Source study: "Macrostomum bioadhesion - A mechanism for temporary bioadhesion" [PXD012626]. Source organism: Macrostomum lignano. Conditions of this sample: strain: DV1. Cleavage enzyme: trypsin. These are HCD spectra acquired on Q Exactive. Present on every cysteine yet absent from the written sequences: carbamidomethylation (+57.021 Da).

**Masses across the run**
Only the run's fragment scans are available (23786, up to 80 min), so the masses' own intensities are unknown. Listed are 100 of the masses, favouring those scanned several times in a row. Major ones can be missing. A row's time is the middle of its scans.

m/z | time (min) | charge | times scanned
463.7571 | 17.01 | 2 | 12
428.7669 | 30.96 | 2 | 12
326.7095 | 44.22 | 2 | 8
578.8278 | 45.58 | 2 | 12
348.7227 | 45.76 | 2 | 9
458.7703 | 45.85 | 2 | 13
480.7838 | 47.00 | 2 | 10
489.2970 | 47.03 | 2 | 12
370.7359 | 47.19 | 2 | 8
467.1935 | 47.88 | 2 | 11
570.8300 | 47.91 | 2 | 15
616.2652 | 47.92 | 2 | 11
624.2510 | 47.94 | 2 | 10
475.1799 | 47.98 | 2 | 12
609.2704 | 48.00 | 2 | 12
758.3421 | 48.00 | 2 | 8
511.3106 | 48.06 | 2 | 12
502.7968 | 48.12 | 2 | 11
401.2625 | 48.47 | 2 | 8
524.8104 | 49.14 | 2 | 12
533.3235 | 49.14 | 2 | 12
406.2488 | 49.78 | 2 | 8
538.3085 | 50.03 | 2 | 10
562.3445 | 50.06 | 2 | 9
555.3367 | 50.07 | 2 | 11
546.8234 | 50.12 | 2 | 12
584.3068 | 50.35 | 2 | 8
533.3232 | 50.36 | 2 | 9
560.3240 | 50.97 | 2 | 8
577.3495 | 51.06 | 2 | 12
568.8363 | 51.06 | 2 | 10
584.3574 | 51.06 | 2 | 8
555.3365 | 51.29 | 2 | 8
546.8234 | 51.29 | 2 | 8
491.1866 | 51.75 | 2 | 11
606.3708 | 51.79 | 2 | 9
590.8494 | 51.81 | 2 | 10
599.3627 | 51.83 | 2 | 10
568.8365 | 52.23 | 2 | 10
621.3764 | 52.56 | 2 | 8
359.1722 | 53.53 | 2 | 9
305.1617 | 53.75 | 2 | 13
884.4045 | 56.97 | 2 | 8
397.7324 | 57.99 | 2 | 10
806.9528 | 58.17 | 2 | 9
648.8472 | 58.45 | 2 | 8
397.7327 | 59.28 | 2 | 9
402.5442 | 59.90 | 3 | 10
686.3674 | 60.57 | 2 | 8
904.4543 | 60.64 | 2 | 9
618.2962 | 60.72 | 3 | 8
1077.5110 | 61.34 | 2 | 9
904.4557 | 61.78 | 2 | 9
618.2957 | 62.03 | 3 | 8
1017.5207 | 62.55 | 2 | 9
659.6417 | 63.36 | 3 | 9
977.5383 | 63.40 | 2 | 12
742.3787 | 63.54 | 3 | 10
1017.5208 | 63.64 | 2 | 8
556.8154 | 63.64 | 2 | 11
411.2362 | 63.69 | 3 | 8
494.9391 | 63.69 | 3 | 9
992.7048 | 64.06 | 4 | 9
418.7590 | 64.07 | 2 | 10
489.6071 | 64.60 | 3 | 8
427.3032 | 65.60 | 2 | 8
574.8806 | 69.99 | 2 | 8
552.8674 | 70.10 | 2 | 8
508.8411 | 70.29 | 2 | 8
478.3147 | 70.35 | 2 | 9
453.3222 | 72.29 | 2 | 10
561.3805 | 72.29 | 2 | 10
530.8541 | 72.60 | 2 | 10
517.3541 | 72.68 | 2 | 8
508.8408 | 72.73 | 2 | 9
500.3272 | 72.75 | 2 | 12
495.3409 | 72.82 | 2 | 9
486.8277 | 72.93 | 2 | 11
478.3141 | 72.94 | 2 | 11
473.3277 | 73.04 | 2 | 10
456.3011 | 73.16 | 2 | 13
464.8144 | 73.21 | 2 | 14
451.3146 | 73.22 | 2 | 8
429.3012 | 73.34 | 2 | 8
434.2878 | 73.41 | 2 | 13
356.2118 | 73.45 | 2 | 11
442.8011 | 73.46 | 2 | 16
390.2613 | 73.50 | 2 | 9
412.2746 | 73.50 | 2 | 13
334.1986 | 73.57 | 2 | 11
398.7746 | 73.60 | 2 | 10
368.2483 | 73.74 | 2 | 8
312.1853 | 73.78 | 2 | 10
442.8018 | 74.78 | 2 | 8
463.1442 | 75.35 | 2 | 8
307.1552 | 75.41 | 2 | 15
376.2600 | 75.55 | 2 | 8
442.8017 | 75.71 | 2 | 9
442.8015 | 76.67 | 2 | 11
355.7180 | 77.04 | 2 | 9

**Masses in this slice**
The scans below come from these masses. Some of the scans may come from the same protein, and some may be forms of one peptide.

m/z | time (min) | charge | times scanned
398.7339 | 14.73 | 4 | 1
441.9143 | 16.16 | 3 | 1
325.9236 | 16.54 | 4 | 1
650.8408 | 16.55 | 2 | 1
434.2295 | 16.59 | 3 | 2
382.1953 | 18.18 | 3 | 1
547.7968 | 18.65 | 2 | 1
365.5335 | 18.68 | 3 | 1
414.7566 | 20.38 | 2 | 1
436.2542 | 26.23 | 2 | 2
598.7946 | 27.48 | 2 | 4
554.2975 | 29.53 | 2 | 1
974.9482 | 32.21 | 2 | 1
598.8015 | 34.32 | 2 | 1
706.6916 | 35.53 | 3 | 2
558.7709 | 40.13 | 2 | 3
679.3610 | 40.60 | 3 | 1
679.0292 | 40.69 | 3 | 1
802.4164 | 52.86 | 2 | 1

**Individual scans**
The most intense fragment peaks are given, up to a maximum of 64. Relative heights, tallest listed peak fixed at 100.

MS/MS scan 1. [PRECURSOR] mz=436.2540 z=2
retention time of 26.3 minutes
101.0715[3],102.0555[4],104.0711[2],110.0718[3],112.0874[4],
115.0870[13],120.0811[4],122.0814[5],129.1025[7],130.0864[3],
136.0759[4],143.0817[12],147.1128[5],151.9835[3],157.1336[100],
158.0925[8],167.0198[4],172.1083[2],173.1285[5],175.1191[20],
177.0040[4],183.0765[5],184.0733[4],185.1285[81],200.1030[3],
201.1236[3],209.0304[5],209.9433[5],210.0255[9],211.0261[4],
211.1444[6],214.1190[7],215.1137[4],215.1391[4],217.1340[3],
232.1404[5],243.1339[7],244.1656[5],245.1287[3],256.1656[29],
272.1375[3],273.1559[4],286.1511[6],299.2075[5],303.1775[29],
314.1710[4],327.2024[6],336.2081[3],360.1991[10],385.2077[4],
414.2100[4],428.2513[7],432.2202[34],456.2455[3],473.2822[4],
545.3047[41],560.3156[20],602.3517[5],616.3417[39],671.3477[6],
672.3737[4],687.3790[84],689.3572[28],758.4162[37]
Ion assignments: {"y1 +R": 175.12, "y2 +G": 232.14, "y3 +A": 303.18, "y4 +E": 432.22, "y5 +L": 545.30, "y5(2+)": 273.16, "y6 +A": 616.34, "y7 +A": 687.38, "y8 +A": 758.42, "b2 +LA": 185.13, "b3 +A": 256.17, "b4 +A": 327.20, "y1-NH3": 158.09, "y2-NH3": 215.11, "y3-NH3": 286.15, "y4-H2O": 414.21, "a2": 157.13, "a4": 299.21, "int AA-CO": 115.09, "int AA": 143.08, "int AAA": 214.12, "int LE-CO": 215.14, "int LE": 243.13, "int ALE": 314.17, "int AALE": 385.21, "immonium E": 102.06, "immonium R-NH3": 112.09}
Proposed sequence: LAAALEAGR
Confidence: very strong

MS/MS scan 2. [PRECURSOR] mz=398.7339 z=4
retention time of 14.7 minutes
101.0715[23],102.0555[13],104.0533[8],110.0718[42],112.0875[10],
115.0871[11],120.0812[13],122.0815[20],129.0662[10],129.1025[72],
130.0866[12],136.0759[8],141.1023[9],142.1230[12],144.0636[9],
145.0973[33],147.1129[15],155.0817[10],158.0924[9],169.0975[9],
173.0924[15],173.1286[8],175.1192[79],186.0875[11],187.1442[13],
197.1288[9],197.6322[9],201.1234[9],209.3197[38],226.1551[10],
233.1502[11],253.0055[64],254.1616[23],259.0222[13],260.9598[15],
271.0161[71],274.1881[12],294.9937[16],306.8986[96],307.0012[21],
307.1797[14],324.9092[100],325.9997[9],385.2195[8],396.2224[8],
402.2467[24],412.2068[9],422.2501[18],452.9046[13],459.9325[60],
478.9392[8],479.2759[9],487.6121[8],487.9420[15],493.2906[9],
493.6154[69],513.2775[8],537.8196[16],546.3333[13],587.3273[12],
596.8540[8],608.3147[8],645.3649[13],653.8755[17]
Ion assignments: {"y1 +R": 175.12, "y5(2+)": 307.18, "y9(2+)": 546.33, "y10(2+) +T": 596.85, "y11(2+) +N": 653.88, "y12(3+) +A": 459.93, "y13(3+) +T": 493.62, "y1-NH3": 158.09, "y9-NH3(2+)": 537.82, "y11-NH3(2+)": 645.36, "b2-H2O": 197.13, "a2": 187.14, "immonium R-NH3": 112.09}
Proposed sequence: ITANTPRPKPANRR
Confidence: strong

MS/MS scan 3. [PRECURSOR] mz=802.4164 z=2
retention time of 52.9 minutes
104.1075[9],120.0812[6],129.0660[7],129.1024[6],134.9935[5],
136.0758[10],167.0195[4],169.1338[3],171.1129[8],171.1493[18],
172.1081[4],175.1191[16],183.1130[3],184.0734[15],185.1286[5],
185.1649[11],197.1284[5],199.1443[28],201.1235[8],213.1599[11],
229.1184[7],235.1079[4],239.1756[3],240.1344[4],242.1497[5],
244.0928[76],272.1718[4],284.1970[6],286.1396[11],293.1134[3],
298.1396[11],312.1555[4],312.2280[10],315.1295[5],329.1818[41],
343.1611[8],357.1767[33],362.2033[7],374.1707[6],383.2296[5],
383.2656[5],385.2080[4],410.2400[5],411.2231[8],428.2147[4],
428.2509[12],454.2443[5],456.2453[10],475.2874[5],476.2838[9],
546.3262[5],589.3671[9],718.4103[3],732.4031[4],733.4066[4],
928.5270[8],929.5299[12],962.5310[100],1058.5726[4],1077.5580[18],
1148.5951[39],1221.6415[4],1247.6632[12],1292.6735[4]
Ion assignments: {"y1 +R": 175.12, "y4 +STI": 476.28, "y5 +I": 589.37, "y6 +E": 718.41, "y8 +PF": 962.53, "y9 +D": 1077.56, "y10 +A": 1148.60, "y11 +V": 1247.66, "b2 +AG": 129.07, "b3 +D": 244.09, "b4 +L": 357.18, "b5 +V": 456.25, "a4": 329.18, "a5": 428.25, "int VA": 171.11, "int IS-H2O": 183.11, "int LV-CO": 185.16, "int IS": 201.12, "int LV": 213.16, "int DL": 229.12, "int LVA": 284.20, "int GDL": 286.14, "int PFE": 374.17, "int GDLV": 385.21, "immonium F": 120.08}
Proposed sequence: AGDLVADPFEISTIR
Confidence: strong

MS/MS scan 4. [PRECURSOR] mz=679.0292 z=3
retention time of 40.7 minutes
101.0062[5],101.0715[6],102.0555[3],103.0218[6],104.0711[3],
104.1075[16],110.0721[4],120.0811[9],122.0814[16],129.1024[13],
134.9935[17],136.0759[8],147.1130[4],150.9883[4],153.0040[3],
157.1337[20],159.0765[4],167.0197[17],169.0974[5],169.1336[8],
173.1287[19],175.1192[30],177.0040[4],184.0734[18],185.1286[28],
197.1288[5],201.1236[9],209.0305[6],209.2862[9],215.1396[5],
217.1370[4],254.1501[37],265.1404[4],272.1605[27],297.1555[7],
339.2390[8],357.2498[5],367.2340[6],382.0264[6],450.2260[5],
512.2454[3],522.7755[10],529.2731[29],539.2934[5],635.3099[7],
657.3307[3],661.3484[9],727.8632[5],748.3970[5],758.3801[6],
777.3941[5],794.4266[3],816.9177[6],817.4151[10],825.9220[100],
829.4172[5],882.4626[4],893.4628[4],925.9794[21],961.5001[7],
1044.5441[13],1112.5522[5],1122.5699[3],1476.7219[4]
Ion assignments: {"y1 +R": 175.12, "y5": 529.27, "y5(2+)": 265.14, "y6 +Q": 657.33, "y7 +T": 758.38, "y8 +A": 829.42, "y10 +PW": 1112.55, "y13(2+) +GRE": 727.86, "y14(2+) +V": 777.39, "y15(2+) +P": 825.92, "y16(2+) +L": 882.46, "y17(2+) +S": 925.98, "y18(2+) +A": 961.50, "b2 +LA": 185.13, "b3 +S": 272.16, "y5-NH3": 512.25, "y15-H2O(2+)": 816.92, "y15-NH3(2+)": 817.42, "b3-H2O": 254.15, "b4-H2O": 367.23, "a2": 157.13, "int AS": 159.08, "int PA": 169.10, "int PV-CO": 169.13, "int SL-CO": 173.13, "int PV": 197.13, "int SL": 201.12, "int QPA": 297.16, "int PVGRE": 539.29, "immonium Q": 101.07, "immonium E": 102.06}
Proposed sequence: LASLPVGREPWATQPAADR
Confidence: very strong

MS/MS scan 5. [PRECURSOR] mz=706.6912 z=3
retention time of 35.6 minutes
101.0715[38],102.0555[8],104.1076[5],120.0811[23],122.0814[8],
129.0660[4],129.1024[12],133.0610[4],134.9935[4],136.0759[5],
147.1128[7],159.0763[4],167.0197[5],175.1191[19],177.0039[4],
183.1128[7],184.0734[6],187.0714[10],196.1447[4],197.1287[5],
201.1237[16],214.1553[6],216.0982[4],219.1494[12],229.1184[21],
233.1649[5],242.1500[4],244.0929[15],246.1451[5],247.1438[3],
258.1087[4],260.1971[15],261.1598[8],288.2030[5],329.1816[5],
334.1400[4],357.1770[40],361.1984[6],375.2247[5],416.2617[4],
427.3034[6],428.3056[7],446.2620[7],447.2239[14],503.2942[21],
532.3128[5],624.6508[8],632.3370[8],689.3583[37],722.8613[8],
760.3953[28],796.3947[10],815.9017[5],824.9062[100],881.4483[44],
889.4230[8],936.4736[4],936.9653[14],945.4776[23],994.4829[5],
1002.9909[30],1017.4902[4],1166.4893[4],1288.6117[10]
Ion assignments: {"y1 +R": 175.12, "y2 +L": 288.20, "y3 +Q": 416.26, "y4 +S": 503.29, "y5 +E": 632.34, "y6 +G": 689.36, "y7 +A": 760.40, "y10 +AGE": 1017.49, "y13 +PSS": 1288.61, "y14(2+) +R": 722.86, "y15(2+) +F": 796.39, "y16(2+) +G": 824.91, "y17(2+) +L": 881.45, "y18(2+) +Q": 945.48, "y19(2+) +D": 1002.99, "b2 +ID": 229.12, "b3 +Q": 357.18, "y16-H2O(2+)": 815.90, "y18-H2O(2+)": 936.47, "y18-NH3(2+)": 936.97, "y19-NH3(2+)": 994.48, "a2": 201.12, "a3": 329.18, "int AG": 129.07, "int SA": 159.08, "int GE": 187.07, "int QL-CO": 214.16, "int SQ": 216.10, "int QL": 242.15, "int DQ": 244.09, "int AGE": 258.11, "int GFR": 361.20, "immonium Q": 101.07, "immonium E": 102.06, "immonium F": 120.08}
Proposed sequence: IDQLGFRPSSAGEAGESQLR
Confidence: very strong

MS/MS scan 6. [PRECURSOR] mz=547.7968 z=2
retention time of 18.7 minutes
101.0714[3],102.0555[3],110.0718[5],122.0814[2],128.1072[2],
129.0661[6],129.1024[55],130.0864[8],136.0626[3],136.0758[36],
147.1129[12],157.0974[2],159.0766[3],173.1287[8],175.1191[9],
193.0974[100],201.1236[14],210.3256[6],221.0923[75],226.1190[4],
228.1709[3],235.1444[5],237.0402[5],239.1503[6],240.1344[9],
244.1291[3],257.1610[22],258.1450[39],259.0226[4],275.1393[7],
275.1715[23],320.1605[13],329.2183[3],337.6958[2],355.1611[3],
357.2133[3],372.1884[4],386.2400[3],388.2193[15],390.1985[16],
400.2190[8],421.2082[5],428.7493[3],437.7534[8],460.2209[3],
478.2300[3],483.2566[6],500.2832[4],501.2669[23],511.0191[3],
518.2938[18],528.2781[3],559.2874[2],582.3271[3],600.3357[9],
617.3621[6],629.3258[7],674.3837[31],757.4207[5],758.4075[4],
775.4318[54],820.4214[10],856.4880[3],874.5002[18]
Ion assignments: {"y1 +K": 147.11, "y2 +Q": 275.17, "y3 +D": 390.20, "y4 +K": 518.29, "y5 +V": 617.36, "y6 +G": 674.38, "y6(2+)": 337.70, "y7 +T": 775.43, "y7(2+)": 388.22, "y8 +V": 874.50, "y8(2+)": 437.75, "b2 +GY": 221.09, "b3 +V": 320.16, "b4 +T": 421.21, "b5 +G": 478.23, "b8 +VKD": 820.42, "y1-H2O": 129.10, "y1-NH3": 130.09, "y2-H2O": 257.16, "y2-NH3": 258.15, "y3-H2O": 372.19, "y4-H2O": 500.28, "y4-NH3": 501.27, "y5-NH3": 600.34, "y7-H2O": 757.42, "y7-NH3": 758.41, "y8-H2O": 856.49, "y8-H2O(2+)": 428.75, "b5-H2O": 460.22, "b6-H2O": 559.29, "a2": 193.10, "int GV": 157.10, "int TG": 159.08, "int VT-CO": 173.13, "int VT": 201.12, "int VK": 228.17, "int KD": 244.13, "int VTGV": 357.21, "int TGVK": 386.24, "int GVKD": 400.22, "immonium Q": 101.07, "immonium Y": 136.08}
Proposed sequence: GYVTGVKDQK
Confidence: very strong

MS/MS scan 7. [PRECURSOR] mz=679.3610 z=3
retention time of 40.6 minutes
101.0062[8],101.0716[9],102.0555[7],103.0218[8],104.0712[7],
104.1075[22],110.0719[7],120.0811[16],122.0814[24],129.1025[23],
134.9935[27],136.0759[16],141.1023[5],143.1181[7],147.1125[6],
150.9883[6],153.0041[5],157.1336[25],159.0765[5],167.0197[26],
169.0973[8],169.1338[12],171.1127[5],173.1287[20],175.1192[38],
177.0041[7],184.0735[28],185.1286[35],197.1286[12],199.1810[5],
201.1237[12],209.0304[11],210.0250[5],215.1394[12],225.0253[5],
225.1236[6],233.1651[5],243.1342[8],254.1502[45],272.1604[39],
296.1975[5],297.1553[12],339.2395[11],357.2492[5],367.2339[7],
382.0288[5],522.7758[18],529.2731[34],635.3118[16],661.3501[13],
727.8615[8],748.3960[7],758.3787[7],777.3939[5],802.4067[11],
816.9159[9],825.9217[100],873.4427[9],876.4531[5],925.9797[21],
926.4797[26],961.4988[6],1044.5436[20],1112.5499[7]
Ion assignments: {"y1 +R": 175.12, "y5": 529.27, "y7 +TQ": 758.38, "y10 +PWA": 1112.55, "y13(2+) +GRE": 727.86, "y14(2+) +V": 777.39, "y15(2+) +P": 825.92, "y17(2+) +SL": 925.98, "y18(2+) +A": 961.50, "b2 +LA": 185.13, "b3 +S": 272.16, "y15-H2O(2+)": 816.92, "b3-H2O": 254.15, "b4-H2O": 367.23, "a2": 157.13, "int PA-CO": 141.10, "int AS": 159.08, "int PA": 169.10, "int PV-CO": 169.13, "int SL-CO": 173.13, "int PV": 197.13, "int SL": 201.12, "int QPA": 297.16, "immonium Q": 101.07, "immonium E": 102.06, "y17(2+)+i": 926.48}
Proposed sequence: LASLPVGREPWATQPAADR picked at isotope +1
Confidence: very strong

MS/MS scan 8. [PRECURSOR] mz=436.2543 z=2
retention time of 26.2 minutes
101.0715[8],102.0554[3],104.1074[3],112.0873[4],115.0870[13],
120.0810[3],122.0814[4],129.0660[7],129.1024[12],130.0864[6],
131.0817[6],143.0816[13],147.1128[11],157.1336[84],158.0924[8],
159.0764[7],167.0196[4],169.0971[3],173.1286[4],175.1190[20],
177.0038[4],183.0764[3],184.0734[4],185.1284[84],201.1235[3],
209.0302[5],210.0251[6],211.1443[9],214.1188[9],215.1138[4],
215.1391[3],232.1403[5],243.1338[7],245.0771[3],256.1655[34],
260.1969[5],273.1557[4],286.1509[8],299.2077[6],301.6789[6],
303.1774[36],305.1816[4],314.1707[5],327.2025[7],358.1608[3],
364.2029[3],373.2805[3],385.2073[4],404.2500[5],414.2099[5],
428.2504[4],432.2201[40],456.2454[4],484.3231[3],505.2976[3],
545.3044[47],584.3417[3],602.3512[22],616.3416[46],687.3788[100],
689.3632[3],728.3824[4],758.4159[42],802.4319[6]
Same precursor as scan 1 and at about the same time. The peaks in common include scan 1's y2, y3, y4, y5, y5(2+), y6, y7 and y8.
Ion assignments: {"y1 +R": 175.12, "y2 +G": 232.14, "y3 +A": 303.18, "y4 +E": 432.22, "y5 +L": 545.30, "y5(2+)": 273.16, "y6 +A": 616.34, "y7 +A": 687.38, "y8 +A": 758.42, "b2 +LA": 185.13, "b3 +A": 256.17, "b4 +A": 327.20, "y1-NH3": 158.09, "y2-NH3": 215.11, "y3-NH3": 286.15, "y4-H2O": 414.21, "a2": 157.13, "a4": 299.21, "int AG-CO": 101.07, "int AA-CO": 115.09, "int AG": 129.07, "int AA": 143.08, "int AAA": 214.12, "int LE-CO": 215.14, "int LE": 243.13, "int ALE": 314.17, "int AALE": 385.21, "immonium E": 102.06, "immonium R-NH3": 112.09}
Proposed sequence: LAAALEAGR
Confidence: very strong

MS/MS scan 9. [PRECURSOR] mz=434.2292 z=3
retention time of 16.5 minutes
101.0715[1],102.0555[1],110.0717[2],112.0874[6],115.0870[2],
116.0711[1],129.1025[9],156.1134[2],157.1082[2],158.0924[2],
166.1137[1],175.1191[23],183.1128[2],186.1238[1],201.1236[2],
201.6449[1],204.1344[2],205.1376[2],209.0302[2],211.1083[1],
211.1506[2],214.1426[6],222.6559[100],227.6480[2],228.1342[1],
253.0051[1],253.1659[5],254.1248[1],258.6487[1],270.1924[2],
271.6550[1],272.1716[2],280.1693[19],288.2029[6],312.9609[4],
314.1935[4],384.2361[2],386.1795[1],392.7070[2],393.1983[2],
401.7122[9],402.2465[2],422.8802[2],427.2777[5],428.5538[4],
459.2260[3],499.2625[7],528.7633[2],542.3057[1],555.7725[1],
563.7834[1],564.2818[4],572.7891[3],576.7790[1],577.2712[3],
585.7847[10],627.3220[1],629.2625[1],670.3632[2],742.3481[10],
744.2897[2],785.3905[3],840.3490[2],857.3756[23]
Ion assignments: {"y1 +R": 175.12, "y2(2+) +R": 166.11, "y3(2+) +L": 222.66, "y4(2+) +D": 280.17, "y6(2+) +QD": 401.71, "y7(2+) +D": 459.23, "b2 +LN": 228.13, "b3 +R": 384.24, "b4 +D": 499.26, "b5 +Q": 627.32, "b6 +D": 742.35, "b7 +D": 857.38, "b9(2+) +LR": 563.78, "y1-H2O": 157.11, "y1-NH3": 158.09, "y2-NH3": 314.19, "y3-NH3": 427.28, "y3-NH3(2+)": 214.14, "y4-NH3": 542.31, "y4-NH3(2+)": 271.66, "y6-NH3": 785.39, "y6-H2O(2+)": 392.71, "y6-NH3(2+)": 393.20, "y8-NH3(2+)": 528.76, "y9-NH3(2+)": 585.78, "b2-NH3": 211.11, "b7-NH3": 840.35, "precursor-NH3(3+)": 428.55, "int LR": 270.19, "int NRD": 386.18, "immonium Q": 101.07, "immonium R-NH3": 112.09}
Proposed sequence: LNRDQDDLRR
Confidence: very strong

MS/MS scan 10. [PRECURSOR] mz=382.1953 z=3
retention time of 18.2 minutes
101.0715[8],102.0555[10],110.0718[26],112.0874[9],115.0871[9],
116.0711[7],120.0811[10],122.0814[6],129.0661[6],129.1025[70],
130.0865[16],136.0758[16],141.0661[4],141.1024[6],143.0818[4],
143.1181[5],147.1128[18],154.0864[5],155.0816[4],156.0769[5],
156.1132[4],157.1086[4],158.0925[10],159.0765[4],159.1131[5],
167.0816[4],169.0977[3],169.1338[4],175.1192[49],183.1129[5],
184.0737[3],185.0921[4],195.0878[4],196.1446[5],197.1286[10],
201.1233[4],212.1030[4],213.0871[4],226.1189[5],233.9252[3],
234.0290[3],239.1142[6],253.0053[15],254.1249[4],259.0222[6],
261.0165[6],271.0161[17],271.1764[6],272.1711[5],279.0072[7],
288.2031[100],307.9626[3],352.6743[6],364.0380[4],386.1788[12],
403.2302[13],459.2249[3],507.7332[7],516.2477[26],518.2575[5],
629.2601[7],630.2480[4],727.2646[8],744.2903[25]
Ion assignments: {"y1 +R": 175.12, "y2 +L": 288.20, "y3 +D": 403.23, "y4 +D": 518.26, "y7(2+) +RDQ": 459.22, "y8(2+) +N": 516.25, "y1-H2O": 157.11, "y1-NH3": 158.09, "y2-NH3": 271.18, "y8-NH3(2+)": 507.73, "int NRD": 386.18, "immonium Q": 101.07, "immonium R-NH3": 112.09}
Proposed sequence: LNRDQDDLR
Confidence: very strong

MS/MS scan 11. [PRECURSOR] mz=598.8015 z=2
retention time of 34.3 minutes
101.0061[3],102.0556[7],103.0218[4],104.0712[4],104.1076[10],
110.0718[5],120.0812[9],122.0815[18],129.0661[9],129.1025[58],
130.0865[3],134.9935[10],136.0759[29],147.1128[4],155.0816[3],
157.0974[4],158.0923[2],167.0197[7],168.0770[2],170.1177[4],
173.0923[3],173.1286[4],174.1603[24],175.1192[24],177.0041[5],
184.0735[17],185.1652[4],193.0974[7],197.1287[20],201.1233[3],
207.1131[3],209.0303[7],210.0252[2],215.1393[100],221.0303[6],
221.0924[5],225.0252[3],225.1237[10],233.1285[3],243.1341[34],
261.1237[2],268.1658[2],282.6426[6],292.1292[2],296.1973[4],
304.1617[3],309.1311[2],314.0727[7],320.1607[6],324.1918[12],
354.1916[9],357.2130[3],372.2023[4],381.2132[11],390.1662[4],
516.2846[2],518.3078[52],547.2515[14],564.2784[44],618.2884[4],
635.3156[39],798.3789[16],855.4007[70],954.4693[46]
Ion assignments: {"y1 +R": 175.12, "y2 +E": 304.16, "y4 +PY": 564.28, "y5 +A": 635.32, "y6 +Y": 798.38, "y7 +G": 855.40, "y8 +V": 954.47, "b2 +EI": 243.13, "y1-NH3": 158.09, "y4-NH3": 547.25, "y5-NH3": 618.29, "b2-H2O": 225.12, "b3-H2O": 324.19, "b4-H2O": 381.21, "a1": 102.06, "a2": 215.14, "int VG-CO": 129.10, "int VG": 157.10, "int GY-CO": 193.10, "int GY": 221.09, "int PY-CO": 233.13, "int PY": 261.12, "int GYA": 292.13, "int VGY": 320.16, "int PYE": 390.17, "immonium Y": 136.08}
Proposed sequence: EIVGYAPYER
Confidence: very strong

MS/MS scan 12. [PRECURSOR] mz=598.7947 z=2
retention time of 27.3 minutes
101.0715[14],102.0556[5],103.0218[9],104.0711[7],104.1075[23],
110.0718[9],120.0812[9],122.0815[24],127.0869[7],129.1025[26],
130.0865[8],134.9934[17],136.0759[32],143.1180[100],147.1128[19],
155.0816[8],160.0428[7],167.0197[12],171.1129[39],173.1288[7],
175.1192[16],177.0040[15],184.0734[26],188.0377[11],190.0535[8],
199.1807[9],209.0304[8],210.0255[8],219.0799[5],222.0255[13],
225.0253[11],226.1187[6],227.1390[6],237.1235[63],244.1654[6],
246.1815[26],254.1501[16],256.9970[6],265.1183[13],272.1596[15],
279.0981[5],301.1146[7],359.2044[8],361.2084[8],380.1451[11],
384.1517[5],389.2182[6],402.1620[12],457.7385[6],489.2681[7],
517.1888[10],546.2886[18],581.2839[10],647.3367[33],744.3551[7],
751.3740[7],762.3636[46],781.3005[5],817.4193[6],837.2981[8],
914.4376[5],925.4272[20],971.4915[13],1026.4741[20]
Ion assignments: {"y1 +K": 147.11, "y2 +V": 246.18, "y3 +D": 361.21, "y5 +GA": 489.27, "y6 +G": 546.29, "y7 +T": 647.34, "y8 +D": 762.36, "y9 +Y": 925.43, "y10 +T": 1026.47, "b2 +GI": 171.11, "b3 +T": 272.16, "y1-H2O": 129.10, "y1-NH3": 130.09, "y8-H2O": 744.36, "b3-H2O": 254.15, "a2": 143.12, "a3": 244.17, "int TY-CO": 237.12, "int TY": 265.12, "int YD": 279.10, "int GGAD": 301.11, "int TYD": 380.15, "immonium Y": 136.08}
Proposed sequence: GITYDTGGADVK
Confidence: very strong

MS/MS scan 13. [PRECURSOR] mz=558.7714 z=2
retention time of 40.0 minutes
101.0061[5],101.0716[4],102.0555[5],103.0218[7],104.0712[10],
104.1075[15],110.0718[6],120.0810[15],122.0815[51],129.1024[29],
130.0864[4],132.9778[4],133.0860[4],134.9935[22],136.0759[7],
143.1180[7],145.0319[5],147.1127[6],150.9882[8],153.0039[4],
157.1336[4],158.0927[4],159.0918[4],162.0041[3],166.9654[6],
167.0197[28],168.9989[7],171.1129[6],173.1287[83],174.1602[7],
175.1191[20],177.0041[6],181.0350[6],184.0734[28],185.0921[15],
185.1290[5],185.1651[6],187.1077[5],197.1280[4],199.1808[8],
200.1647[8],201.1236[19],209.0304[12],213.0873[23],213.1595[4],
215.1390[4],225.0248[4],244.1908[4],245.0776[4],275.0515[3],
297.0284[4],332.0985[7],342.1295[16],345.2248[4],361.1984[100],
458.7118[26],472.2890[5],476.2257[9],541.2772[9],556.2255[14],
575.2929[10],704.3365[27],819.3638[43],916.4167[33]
Ion assignments: {"y1 +R": 175.12, "y2 +W": 361.20, "y3 +D": 476.23, "y4 +V": 575.29, "y5 +E": 704.34, "y6 +D": 819.36, "y7 +P": 916.42, "y7(2+)": 458.71, "b2 +SL": 201.12, "y1-NH3": 158.09, "a2": 173.13, "int PD-CO": 185.09, "int PD": 213.09, "int DE": 245.08, "int PDE": 342.13, "int PDEVD": 556.23, "immonium E": 102.06, "immonium W": 159.09}
Proposed sequence: SLPDEVDWR
Confidence: very strong

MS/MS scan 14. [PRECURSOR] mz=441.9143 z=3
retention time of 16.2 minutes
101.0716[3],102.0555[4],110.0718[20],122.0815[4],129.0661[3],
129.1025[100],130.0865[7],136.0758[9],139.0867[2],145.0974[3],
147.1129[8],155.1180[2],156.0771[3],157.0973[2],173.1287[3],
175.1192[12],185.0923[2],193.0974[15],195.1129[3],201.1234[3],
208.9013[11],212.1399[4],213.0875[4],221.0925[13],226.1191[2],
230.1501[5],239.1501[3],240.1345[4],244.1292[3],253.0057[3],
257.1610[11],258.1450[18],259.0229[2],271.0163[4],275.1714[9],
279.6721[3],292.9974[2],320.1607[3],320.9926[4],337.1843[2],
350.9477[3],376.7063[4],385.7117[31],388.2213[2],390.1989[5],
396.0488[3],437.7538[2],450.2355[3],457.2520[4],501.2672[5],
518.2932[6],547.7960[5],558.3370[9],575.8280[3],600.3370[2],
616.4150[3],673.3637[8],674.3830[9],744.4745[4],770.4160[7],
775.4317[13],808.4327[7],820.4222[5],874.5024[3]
Compared with scan 6, the neutral mass is about 229.14 Da heavier. Shared peaks include that scan's y2, y3, y4, y6, y7, y7(2+), y8 and y8(2+). Shifted by that mass: scan 6's b2 to 450.24 (b4 here).
Ion assignments: {"y1 +K": 147.11, "y2 +Q": 275.17, "y3 +D": 390.20, "y4 +K": 518.29, "y6 +GV": 674.38, "y7 +T": 775.43, "y7(2+)": 388.22, "y8 +V": 874.50, "y8(2+)": 437.75, "y10(2+) +GY": 547.80, "b2 +TK": 230.15, "b4 +GY": 450.24, "y1-H2O": 129.10, "y1-NH3": 130.09, "y2-H2O": 257.16, "y2-NH3": 258.15, "y4-NH3": 501.27, "y5-NH3": 600.34, "b2-H2O": 212.14, "int GYV": 320.16, "immonium Q": 101.07, "immonium Y": 136.08}
Proposed sequence: TKGYVTGVKDQK
Confidence: very strong

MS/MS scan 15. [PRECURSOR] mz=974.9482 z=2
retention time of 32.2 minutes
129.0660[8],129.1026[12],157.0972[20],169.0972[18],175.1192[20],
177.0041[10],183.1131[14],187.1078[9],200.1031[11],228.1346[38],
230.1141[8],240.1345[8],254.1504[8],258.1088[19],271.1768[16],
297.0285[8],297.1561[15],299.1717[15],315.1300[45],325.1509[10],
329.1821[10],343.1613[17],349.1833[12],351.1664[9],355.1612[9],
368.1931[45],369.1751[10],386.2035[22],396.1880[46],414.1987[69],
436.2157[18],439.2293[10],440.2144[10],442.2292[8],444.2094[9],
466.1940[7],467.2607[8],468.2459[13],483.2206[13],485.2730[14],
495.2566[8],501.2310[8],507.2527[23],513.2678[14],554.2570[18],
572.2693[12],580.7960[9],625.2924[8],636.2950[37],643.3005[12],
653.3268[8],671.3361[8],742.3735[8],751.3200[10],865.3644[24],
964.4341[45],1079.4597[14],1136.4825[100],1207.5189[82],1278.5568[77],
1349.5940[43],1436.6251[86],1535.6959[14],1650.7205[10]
Ion assignments: {"y1 +R": 175.12, "y3 +SS": 349.18, "y4 +S": 436.22, "y5 +A": 507.25, "y6 +E": 636.30, "y7 +D": 751.32, "y8 +N": 865.36, "y9 +V": 964.43, "y10 +D": 1079.46, "y11 +G": 1136.48, "y12 +A": 1207.52, "y13 +A": 1278.56, "y14 +A": 1349.59, "y15 +S": 1436.63, "y16 +V": 1535.70, "y17 +D": 1650.72, "b2 +VG": 157.10, "b3 +A": 228.13, "b4 +A": 299.17, "b5 +D": 414.20, "b6 +V": 513.27, "b8 +SA": 671.34, "b9 +A": 742.37, "b5-H2O": 396.19, "b6-H2O": 495.26, "b8-H2O": 653.33, "a2": 129.10, "a4": 271.18, "a5": 386.20, "a6": 485.27, "int GA": 129.07, "int VS-H2O": 169.10, "int VS": 187.11, "int GAA": 200.10, "int SAA": 230.11, "int AAD": 258.11, "int GAAD": 315.13, "int VSAA": 329.18, "int AGDV": 343.16}
Proposed sequence: VGAADVSAAAGDVNDEASSSR
Confidence: very strong

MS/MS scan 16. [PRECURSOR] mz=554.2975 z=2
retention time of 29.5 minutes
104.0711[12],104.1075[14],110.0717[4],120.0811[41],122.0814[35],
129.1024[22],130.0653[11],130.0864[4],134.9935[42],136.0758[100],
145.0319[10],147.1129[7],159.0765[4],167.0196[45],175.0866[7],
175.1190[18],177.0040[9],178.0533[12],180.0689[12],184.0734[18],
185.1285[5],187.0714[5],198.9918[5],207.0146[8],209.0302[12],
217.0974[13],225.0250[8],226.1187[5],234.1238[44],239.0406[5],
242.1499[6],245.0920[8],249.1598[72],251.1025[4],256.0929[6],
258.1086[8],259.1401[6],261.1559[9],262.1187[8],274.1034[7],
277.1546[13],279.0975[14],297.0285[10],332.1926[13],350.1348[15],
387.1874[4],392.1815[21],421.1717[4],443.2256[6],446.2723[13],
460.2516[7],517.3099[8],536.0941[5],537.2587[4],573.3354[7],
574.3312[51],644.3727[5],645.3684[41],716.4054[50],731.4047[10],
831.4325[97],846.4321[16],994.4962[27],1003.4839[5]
Ion assignments: {"y1 +R": 175.12, "y4 +GLT": 446.27, "y5 +A": 517.31, "y6 +G": 574.33, "y7 +A": 645.37, "y8 +A": 716.41, "y9 +D": 831.43, "y10 +Y": 994.50, "b2 +IY": 277.15, "b3 +D": 392.18, "a2": 249.16, "int DA-CO": 159.08, "int DA": 187.07, "int AGL": 242.15, "int YD-CO": 251.10, "int DAA": 258.11, "int YD": 279.10, "int YDA": 350.13, "int YDAA": 421.17, "immonium Y": 136.08}
Proposed sequence: IYDAAGAGLTR
Confidence: weak
Other possibilities: LYDAAGAGLTR (weak)
These differ only by I and L, which have the same mass.
Another precursor seems to contribute: NFDSALQANK/2 at m/z 554.28, with y1 147.11, y2 261.16, b2 262.12, y3 332.19, y4 460.25, y5 573.34, y6 644.37, y7 731.40, y8 846.43

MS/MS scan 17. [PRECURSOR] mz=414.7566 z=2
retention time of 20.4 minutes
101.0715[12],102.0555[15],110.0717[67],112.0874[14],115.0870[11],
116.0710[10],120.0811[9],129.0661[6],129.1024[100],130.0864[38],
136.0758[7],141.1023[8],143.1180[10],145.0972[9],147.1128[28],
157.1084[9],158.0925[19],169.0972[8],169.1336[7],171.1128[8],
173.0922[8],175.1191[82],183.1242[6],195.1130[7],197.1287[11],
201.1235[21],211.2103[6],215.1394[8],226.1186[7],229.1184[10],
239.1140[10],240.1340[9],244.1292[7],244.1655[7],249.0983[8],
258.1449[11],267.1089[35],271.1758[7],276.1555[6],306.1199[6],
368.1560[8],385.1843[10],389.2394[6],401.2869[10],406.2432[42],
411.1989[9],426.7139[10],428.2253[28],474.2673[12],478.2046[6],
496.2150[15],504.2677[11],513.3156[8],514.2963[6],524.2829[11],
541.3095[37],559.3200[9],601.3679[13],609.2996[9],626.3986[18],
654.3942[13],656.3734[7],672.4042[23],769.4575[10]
Ion assignments: {"y1 +R": 175.12, "y3 +LI": 401.29, "y5 +AE": 601.37, "y6 +A": 672.40, "b4": 428.23, "b5 +L": 541.31, "b6 +I": 654.39, "y1-H2O": 157.11, "y1-NH3": 158.09, "y2-NH3": 271.18, "b4-NH3": 411.20, "b5-NH3": 524.28, "a5": 513.32, "a6": 626.40, "precursor-NH3(2+)": 406.24, "immonium E": 102.06, "immonium R-NH3": 112.09}
Proposed sequence: RAAELIR
Confidence: strong

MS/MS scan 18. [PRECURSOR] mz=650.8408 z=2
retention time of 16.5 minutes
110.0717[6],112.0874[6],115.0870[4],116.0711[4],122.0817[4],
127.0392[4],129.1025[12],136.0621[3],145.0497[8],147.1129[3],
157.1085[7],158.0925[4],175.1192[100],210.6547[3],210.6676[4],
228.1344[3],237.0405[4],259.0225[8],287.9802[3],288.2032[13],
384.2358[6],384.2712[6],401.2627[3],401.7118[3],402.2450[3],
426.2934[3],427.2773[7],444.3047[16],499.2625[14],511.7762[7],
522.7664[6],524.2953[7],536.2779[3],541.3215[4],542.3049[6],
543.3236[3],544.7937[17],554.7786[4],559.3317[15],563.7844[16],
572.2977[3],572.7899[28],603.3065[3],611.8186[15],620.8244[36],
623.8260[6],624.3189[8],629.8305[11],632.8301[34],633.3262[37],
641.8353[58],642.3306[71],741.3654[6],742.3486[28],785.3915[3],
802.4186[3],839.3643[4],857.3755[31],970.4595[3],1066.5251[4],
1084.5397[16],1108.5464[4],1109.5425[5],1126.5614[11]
Same neutral mass as scan 9, in a different charge state and at about the same time. Recurring here: that scan's b2, b3, b4, b6, b7, b9(2+), y1 and y6(2+).
Ion assignments: {"y1 +R": 175.12, "y3 +LR": 444.30, "y4 +D": 559.33, "y6 +QD": 802.42, "y6(2+)": 401.71, "b2 +LN": 228.13, "b3 +R": 384.24, "b4 +D": 499.26, "b6 +QD": 742.35, "b7 +D": 857.38, "b8 +L": 970.46, "b9 +R": 1126.56, "b9(2+)": 563.78, "y1-H2O": 157.11, "y1-NH3": 158.09, "y3-H2O": 426.29, "y3-NH3": 427.28, "y4-H2O": 541.32, "y4-NH3": 542.30, "y6-NH3": 785.39, "b7-H2O": 839.36, "b9-H2O": 1108.55, "b9-NH3": 1109.54, "b9-H2O(2+)": 554.78, "precursor-H2O(2+)": 641.84, "precursor-NH3(2+)": 642.33, "immonium R-NH3": 112.09}
Proposed sequence: LNRDQDDLRR
Confidence: very strong

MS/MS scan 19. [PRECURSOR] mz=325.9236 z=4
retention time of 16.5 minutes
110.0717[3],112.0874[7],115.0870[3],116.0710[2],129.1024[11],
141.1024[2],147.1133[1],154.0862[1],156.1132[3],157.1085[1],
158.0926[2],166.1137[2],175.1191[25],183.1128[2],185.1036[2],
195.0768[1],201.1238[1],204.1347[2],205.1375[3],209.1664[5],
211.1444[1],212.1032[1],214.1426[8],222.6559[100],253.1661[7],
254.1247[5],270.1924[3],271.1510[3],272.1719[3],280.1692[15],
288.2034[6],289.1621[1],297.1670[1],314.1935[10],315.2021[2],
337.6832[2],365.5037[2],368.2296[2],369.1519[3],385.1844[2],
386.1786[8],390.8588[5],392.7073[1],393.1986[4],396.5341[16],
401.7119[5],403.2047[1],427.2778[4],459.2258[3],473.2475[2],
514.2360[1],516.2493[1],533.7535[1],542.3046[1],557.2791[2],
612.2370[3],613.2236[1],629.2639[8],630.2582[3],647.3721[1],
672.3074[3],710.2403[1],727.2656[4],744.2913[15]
The same neutral mass as scan 9, at another charge and at about the same time. Recurring here: that scan's y1, y2(2+), y3(2+), y4(2+), y6(2+) and y7(2+).
Ion assignments: {"y1 +R": 175.12, "y2(2+) +R": 166.11, "y3(2+) +L": 222.66, "y4(2+) +D": 280.17, "y5(2+) +D": 337.68, "y6(2+) +Q": 401.71, "y7(2+) +D": 459.23, "y9(3+) +NR": 396.53, "y1-H2O": 157.11, "y1-NH3": 158.09, "y2-NH3": 314.19, "y3-NH3": 427.28, "y3-NH3(2+)": 214.14, "y4-NH3": 542.30, "y6-H2O(2+)": 392.71, "y6-NH3(2+)": 393.20, "int LR": 270.19, "int NR": 271.15, "int NRD": 386.18, "int NRDQ": 514.24, "immonium R-NH3": 112.09}
Proposed sequence: LNRDQDDLRR
Confidence: very strong

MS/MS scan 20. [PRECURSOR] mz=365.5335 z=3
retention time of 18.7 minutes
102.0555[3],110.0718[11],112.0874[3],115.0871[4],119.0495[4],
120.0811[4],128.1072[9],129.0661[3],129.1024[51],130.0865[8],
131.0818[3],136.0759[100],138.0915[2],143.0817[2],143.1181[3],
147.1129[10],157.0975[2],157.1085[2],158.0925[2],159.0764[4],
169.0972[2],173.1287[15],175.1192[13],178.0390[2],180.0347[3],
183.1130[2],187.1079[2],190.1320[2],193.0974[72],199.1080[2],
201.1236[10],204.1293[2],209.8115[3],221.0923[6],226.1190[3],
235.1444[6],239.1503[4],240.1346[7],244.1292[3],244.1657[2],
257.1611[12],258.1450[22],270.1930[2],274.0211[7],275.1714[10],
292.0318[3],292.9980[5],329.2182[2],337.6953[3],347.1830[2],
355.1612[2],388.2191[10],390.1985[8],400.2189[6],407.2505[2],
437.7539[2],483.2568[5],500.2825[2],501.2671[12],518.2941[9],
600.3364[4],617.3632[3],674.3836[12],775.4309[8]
Same neutral mass as scan 6, at another charge and at about the same time. Shared peaks include that scan's y3, y4, y5, y6, y6(2+), y7, y7(2+) and y8(2+).
Ion assignments: {"y1 +K": 147.11, "y2 +Q": 275.17, "y2(2+)": 138.09, "y3 +D": 390.20, "y4 +K": 518.29, "y5 +V": 617.36, "y6 +G": 674.38, "y6(2+)": 337.70, "y7 +T": 775.43, "y7(2+)": 388.22, "y8(2+) +V": 437.75, "b2 +GY": 221.09, "y1-H2O": 129.10, "y1-NH3": 130.09, "y2-H2O": 257.16, "y2-NH3": 258.15, "y4-H2O": 500.28, "y4-NH3": 501.27, "y5-NH3": 600.34, "a2": 193.10, "int TG-CO": 131.08, "int GV": 157.10, "int TG": 159.08, "int VT-CO": 173.13, "int VT-H2O": 183.11, "int VT": 201.12, "int KD": 244.13, "int GVKD": 400.22, "immonium Y": 136.08}
Proposed sequence: GYVTGVKDQK
Confidence: very strong

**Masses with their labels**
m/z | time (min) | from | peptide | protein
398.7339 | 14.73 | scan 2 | ITANTPRPKPANRR | 60S ribosomal protein L36 (A0A267FG18)
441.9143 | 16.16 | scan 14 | TKGYVTGVKDQK | Cathepsin L1-like (A0A1I8GVB7)
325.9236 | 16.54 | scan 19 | LNRDQDDLRR | Uncharacterized protein (A0A267EEY4)
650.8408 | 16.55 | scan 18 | LNRDQDDLRR | Uncharacterized protein (A0A267EEY4)
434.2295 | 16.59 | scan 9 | LNRDQDDLRR | Uncharacterized protein (A0A267EEY4)
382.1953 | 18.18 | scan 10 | LNRDQDDLR | Uncharacterized protein (A0A267EEY4)
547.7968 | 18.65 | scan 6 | GYVTGVKDQK | Cathepsin L1-like (A0A1I8GVB7)
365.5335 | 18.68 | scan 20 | GYVTGVKDQK | Cathepsin L1-like (A0A1I8GVB7)
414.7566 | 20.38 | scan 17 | RAAELIR | Uncharacterized protein (A0A267EEY4)
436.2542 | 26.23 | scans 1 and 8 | LAAALEAGR | Uncharacterized protein (A0A267EEY4)
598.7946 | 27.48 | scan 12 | GITYDTGGADVK | Uncharacterized protein (A0A267EEY4)
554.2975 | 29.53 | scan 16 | IYDAAGAGLTR (I or L uncertain) | Uncharacterized protein (A0A267EEY4)
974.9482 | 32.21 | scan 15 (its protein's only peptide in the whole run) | VGAADVSAAAGDVNDEASSSR | Uncharacterized protein (A0A267GDJ9) (rests on one peptide)
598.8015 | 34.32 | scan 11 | EIVGYAPYER | 60S ribosomal protein L36 (A0A267FG18)
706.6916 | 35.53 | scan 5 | IDQLGFRPSSAGEAGESQLR | Uncharacterized protein (A0A267EEY4)
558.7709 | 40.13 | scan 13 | SLPDEVDWR | Cathepsin L1-like (A0A1I8GVB7)
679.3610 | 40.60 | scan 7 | LASLPVGREPWATQPAADR picked at isotope +1 | Uncharacterized protein (A0A267EEY4)
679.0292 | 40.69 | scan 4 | LASLPVGREPWATQPAADR | Uncharacterized protein (A0A267EEY4)
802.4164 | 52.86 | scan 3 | AGDLVADPFEISTIR | Uncharacterized protein (A0A267EEY4)

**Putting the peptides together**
- Scans 1, 3, 4, 5, 7, 8, 9, 10, 12, 16, 17, 18 and 19: 9 peptides of Uncharacterized protein (BOX15_Mlig030939g1, A0A267EEY4). These scans cover residues 78-98, 114-132, 157-185, 203-209, 272-283 and 422-436 of its 528 residues.
- Scans 2 and 11: 2 peptides of 60S ribosomal protein L36 (BOX15_Mlig001005g1, A0A267FG18). These scans cover residues 17-30 and 46-55 of its 105 residues.
- Scans 6, 13, 14 and 20: 3 peptides of Cathepsin L1-like (A0A1I8GVB7). These scans cover residues 114-134 of its 331 residues.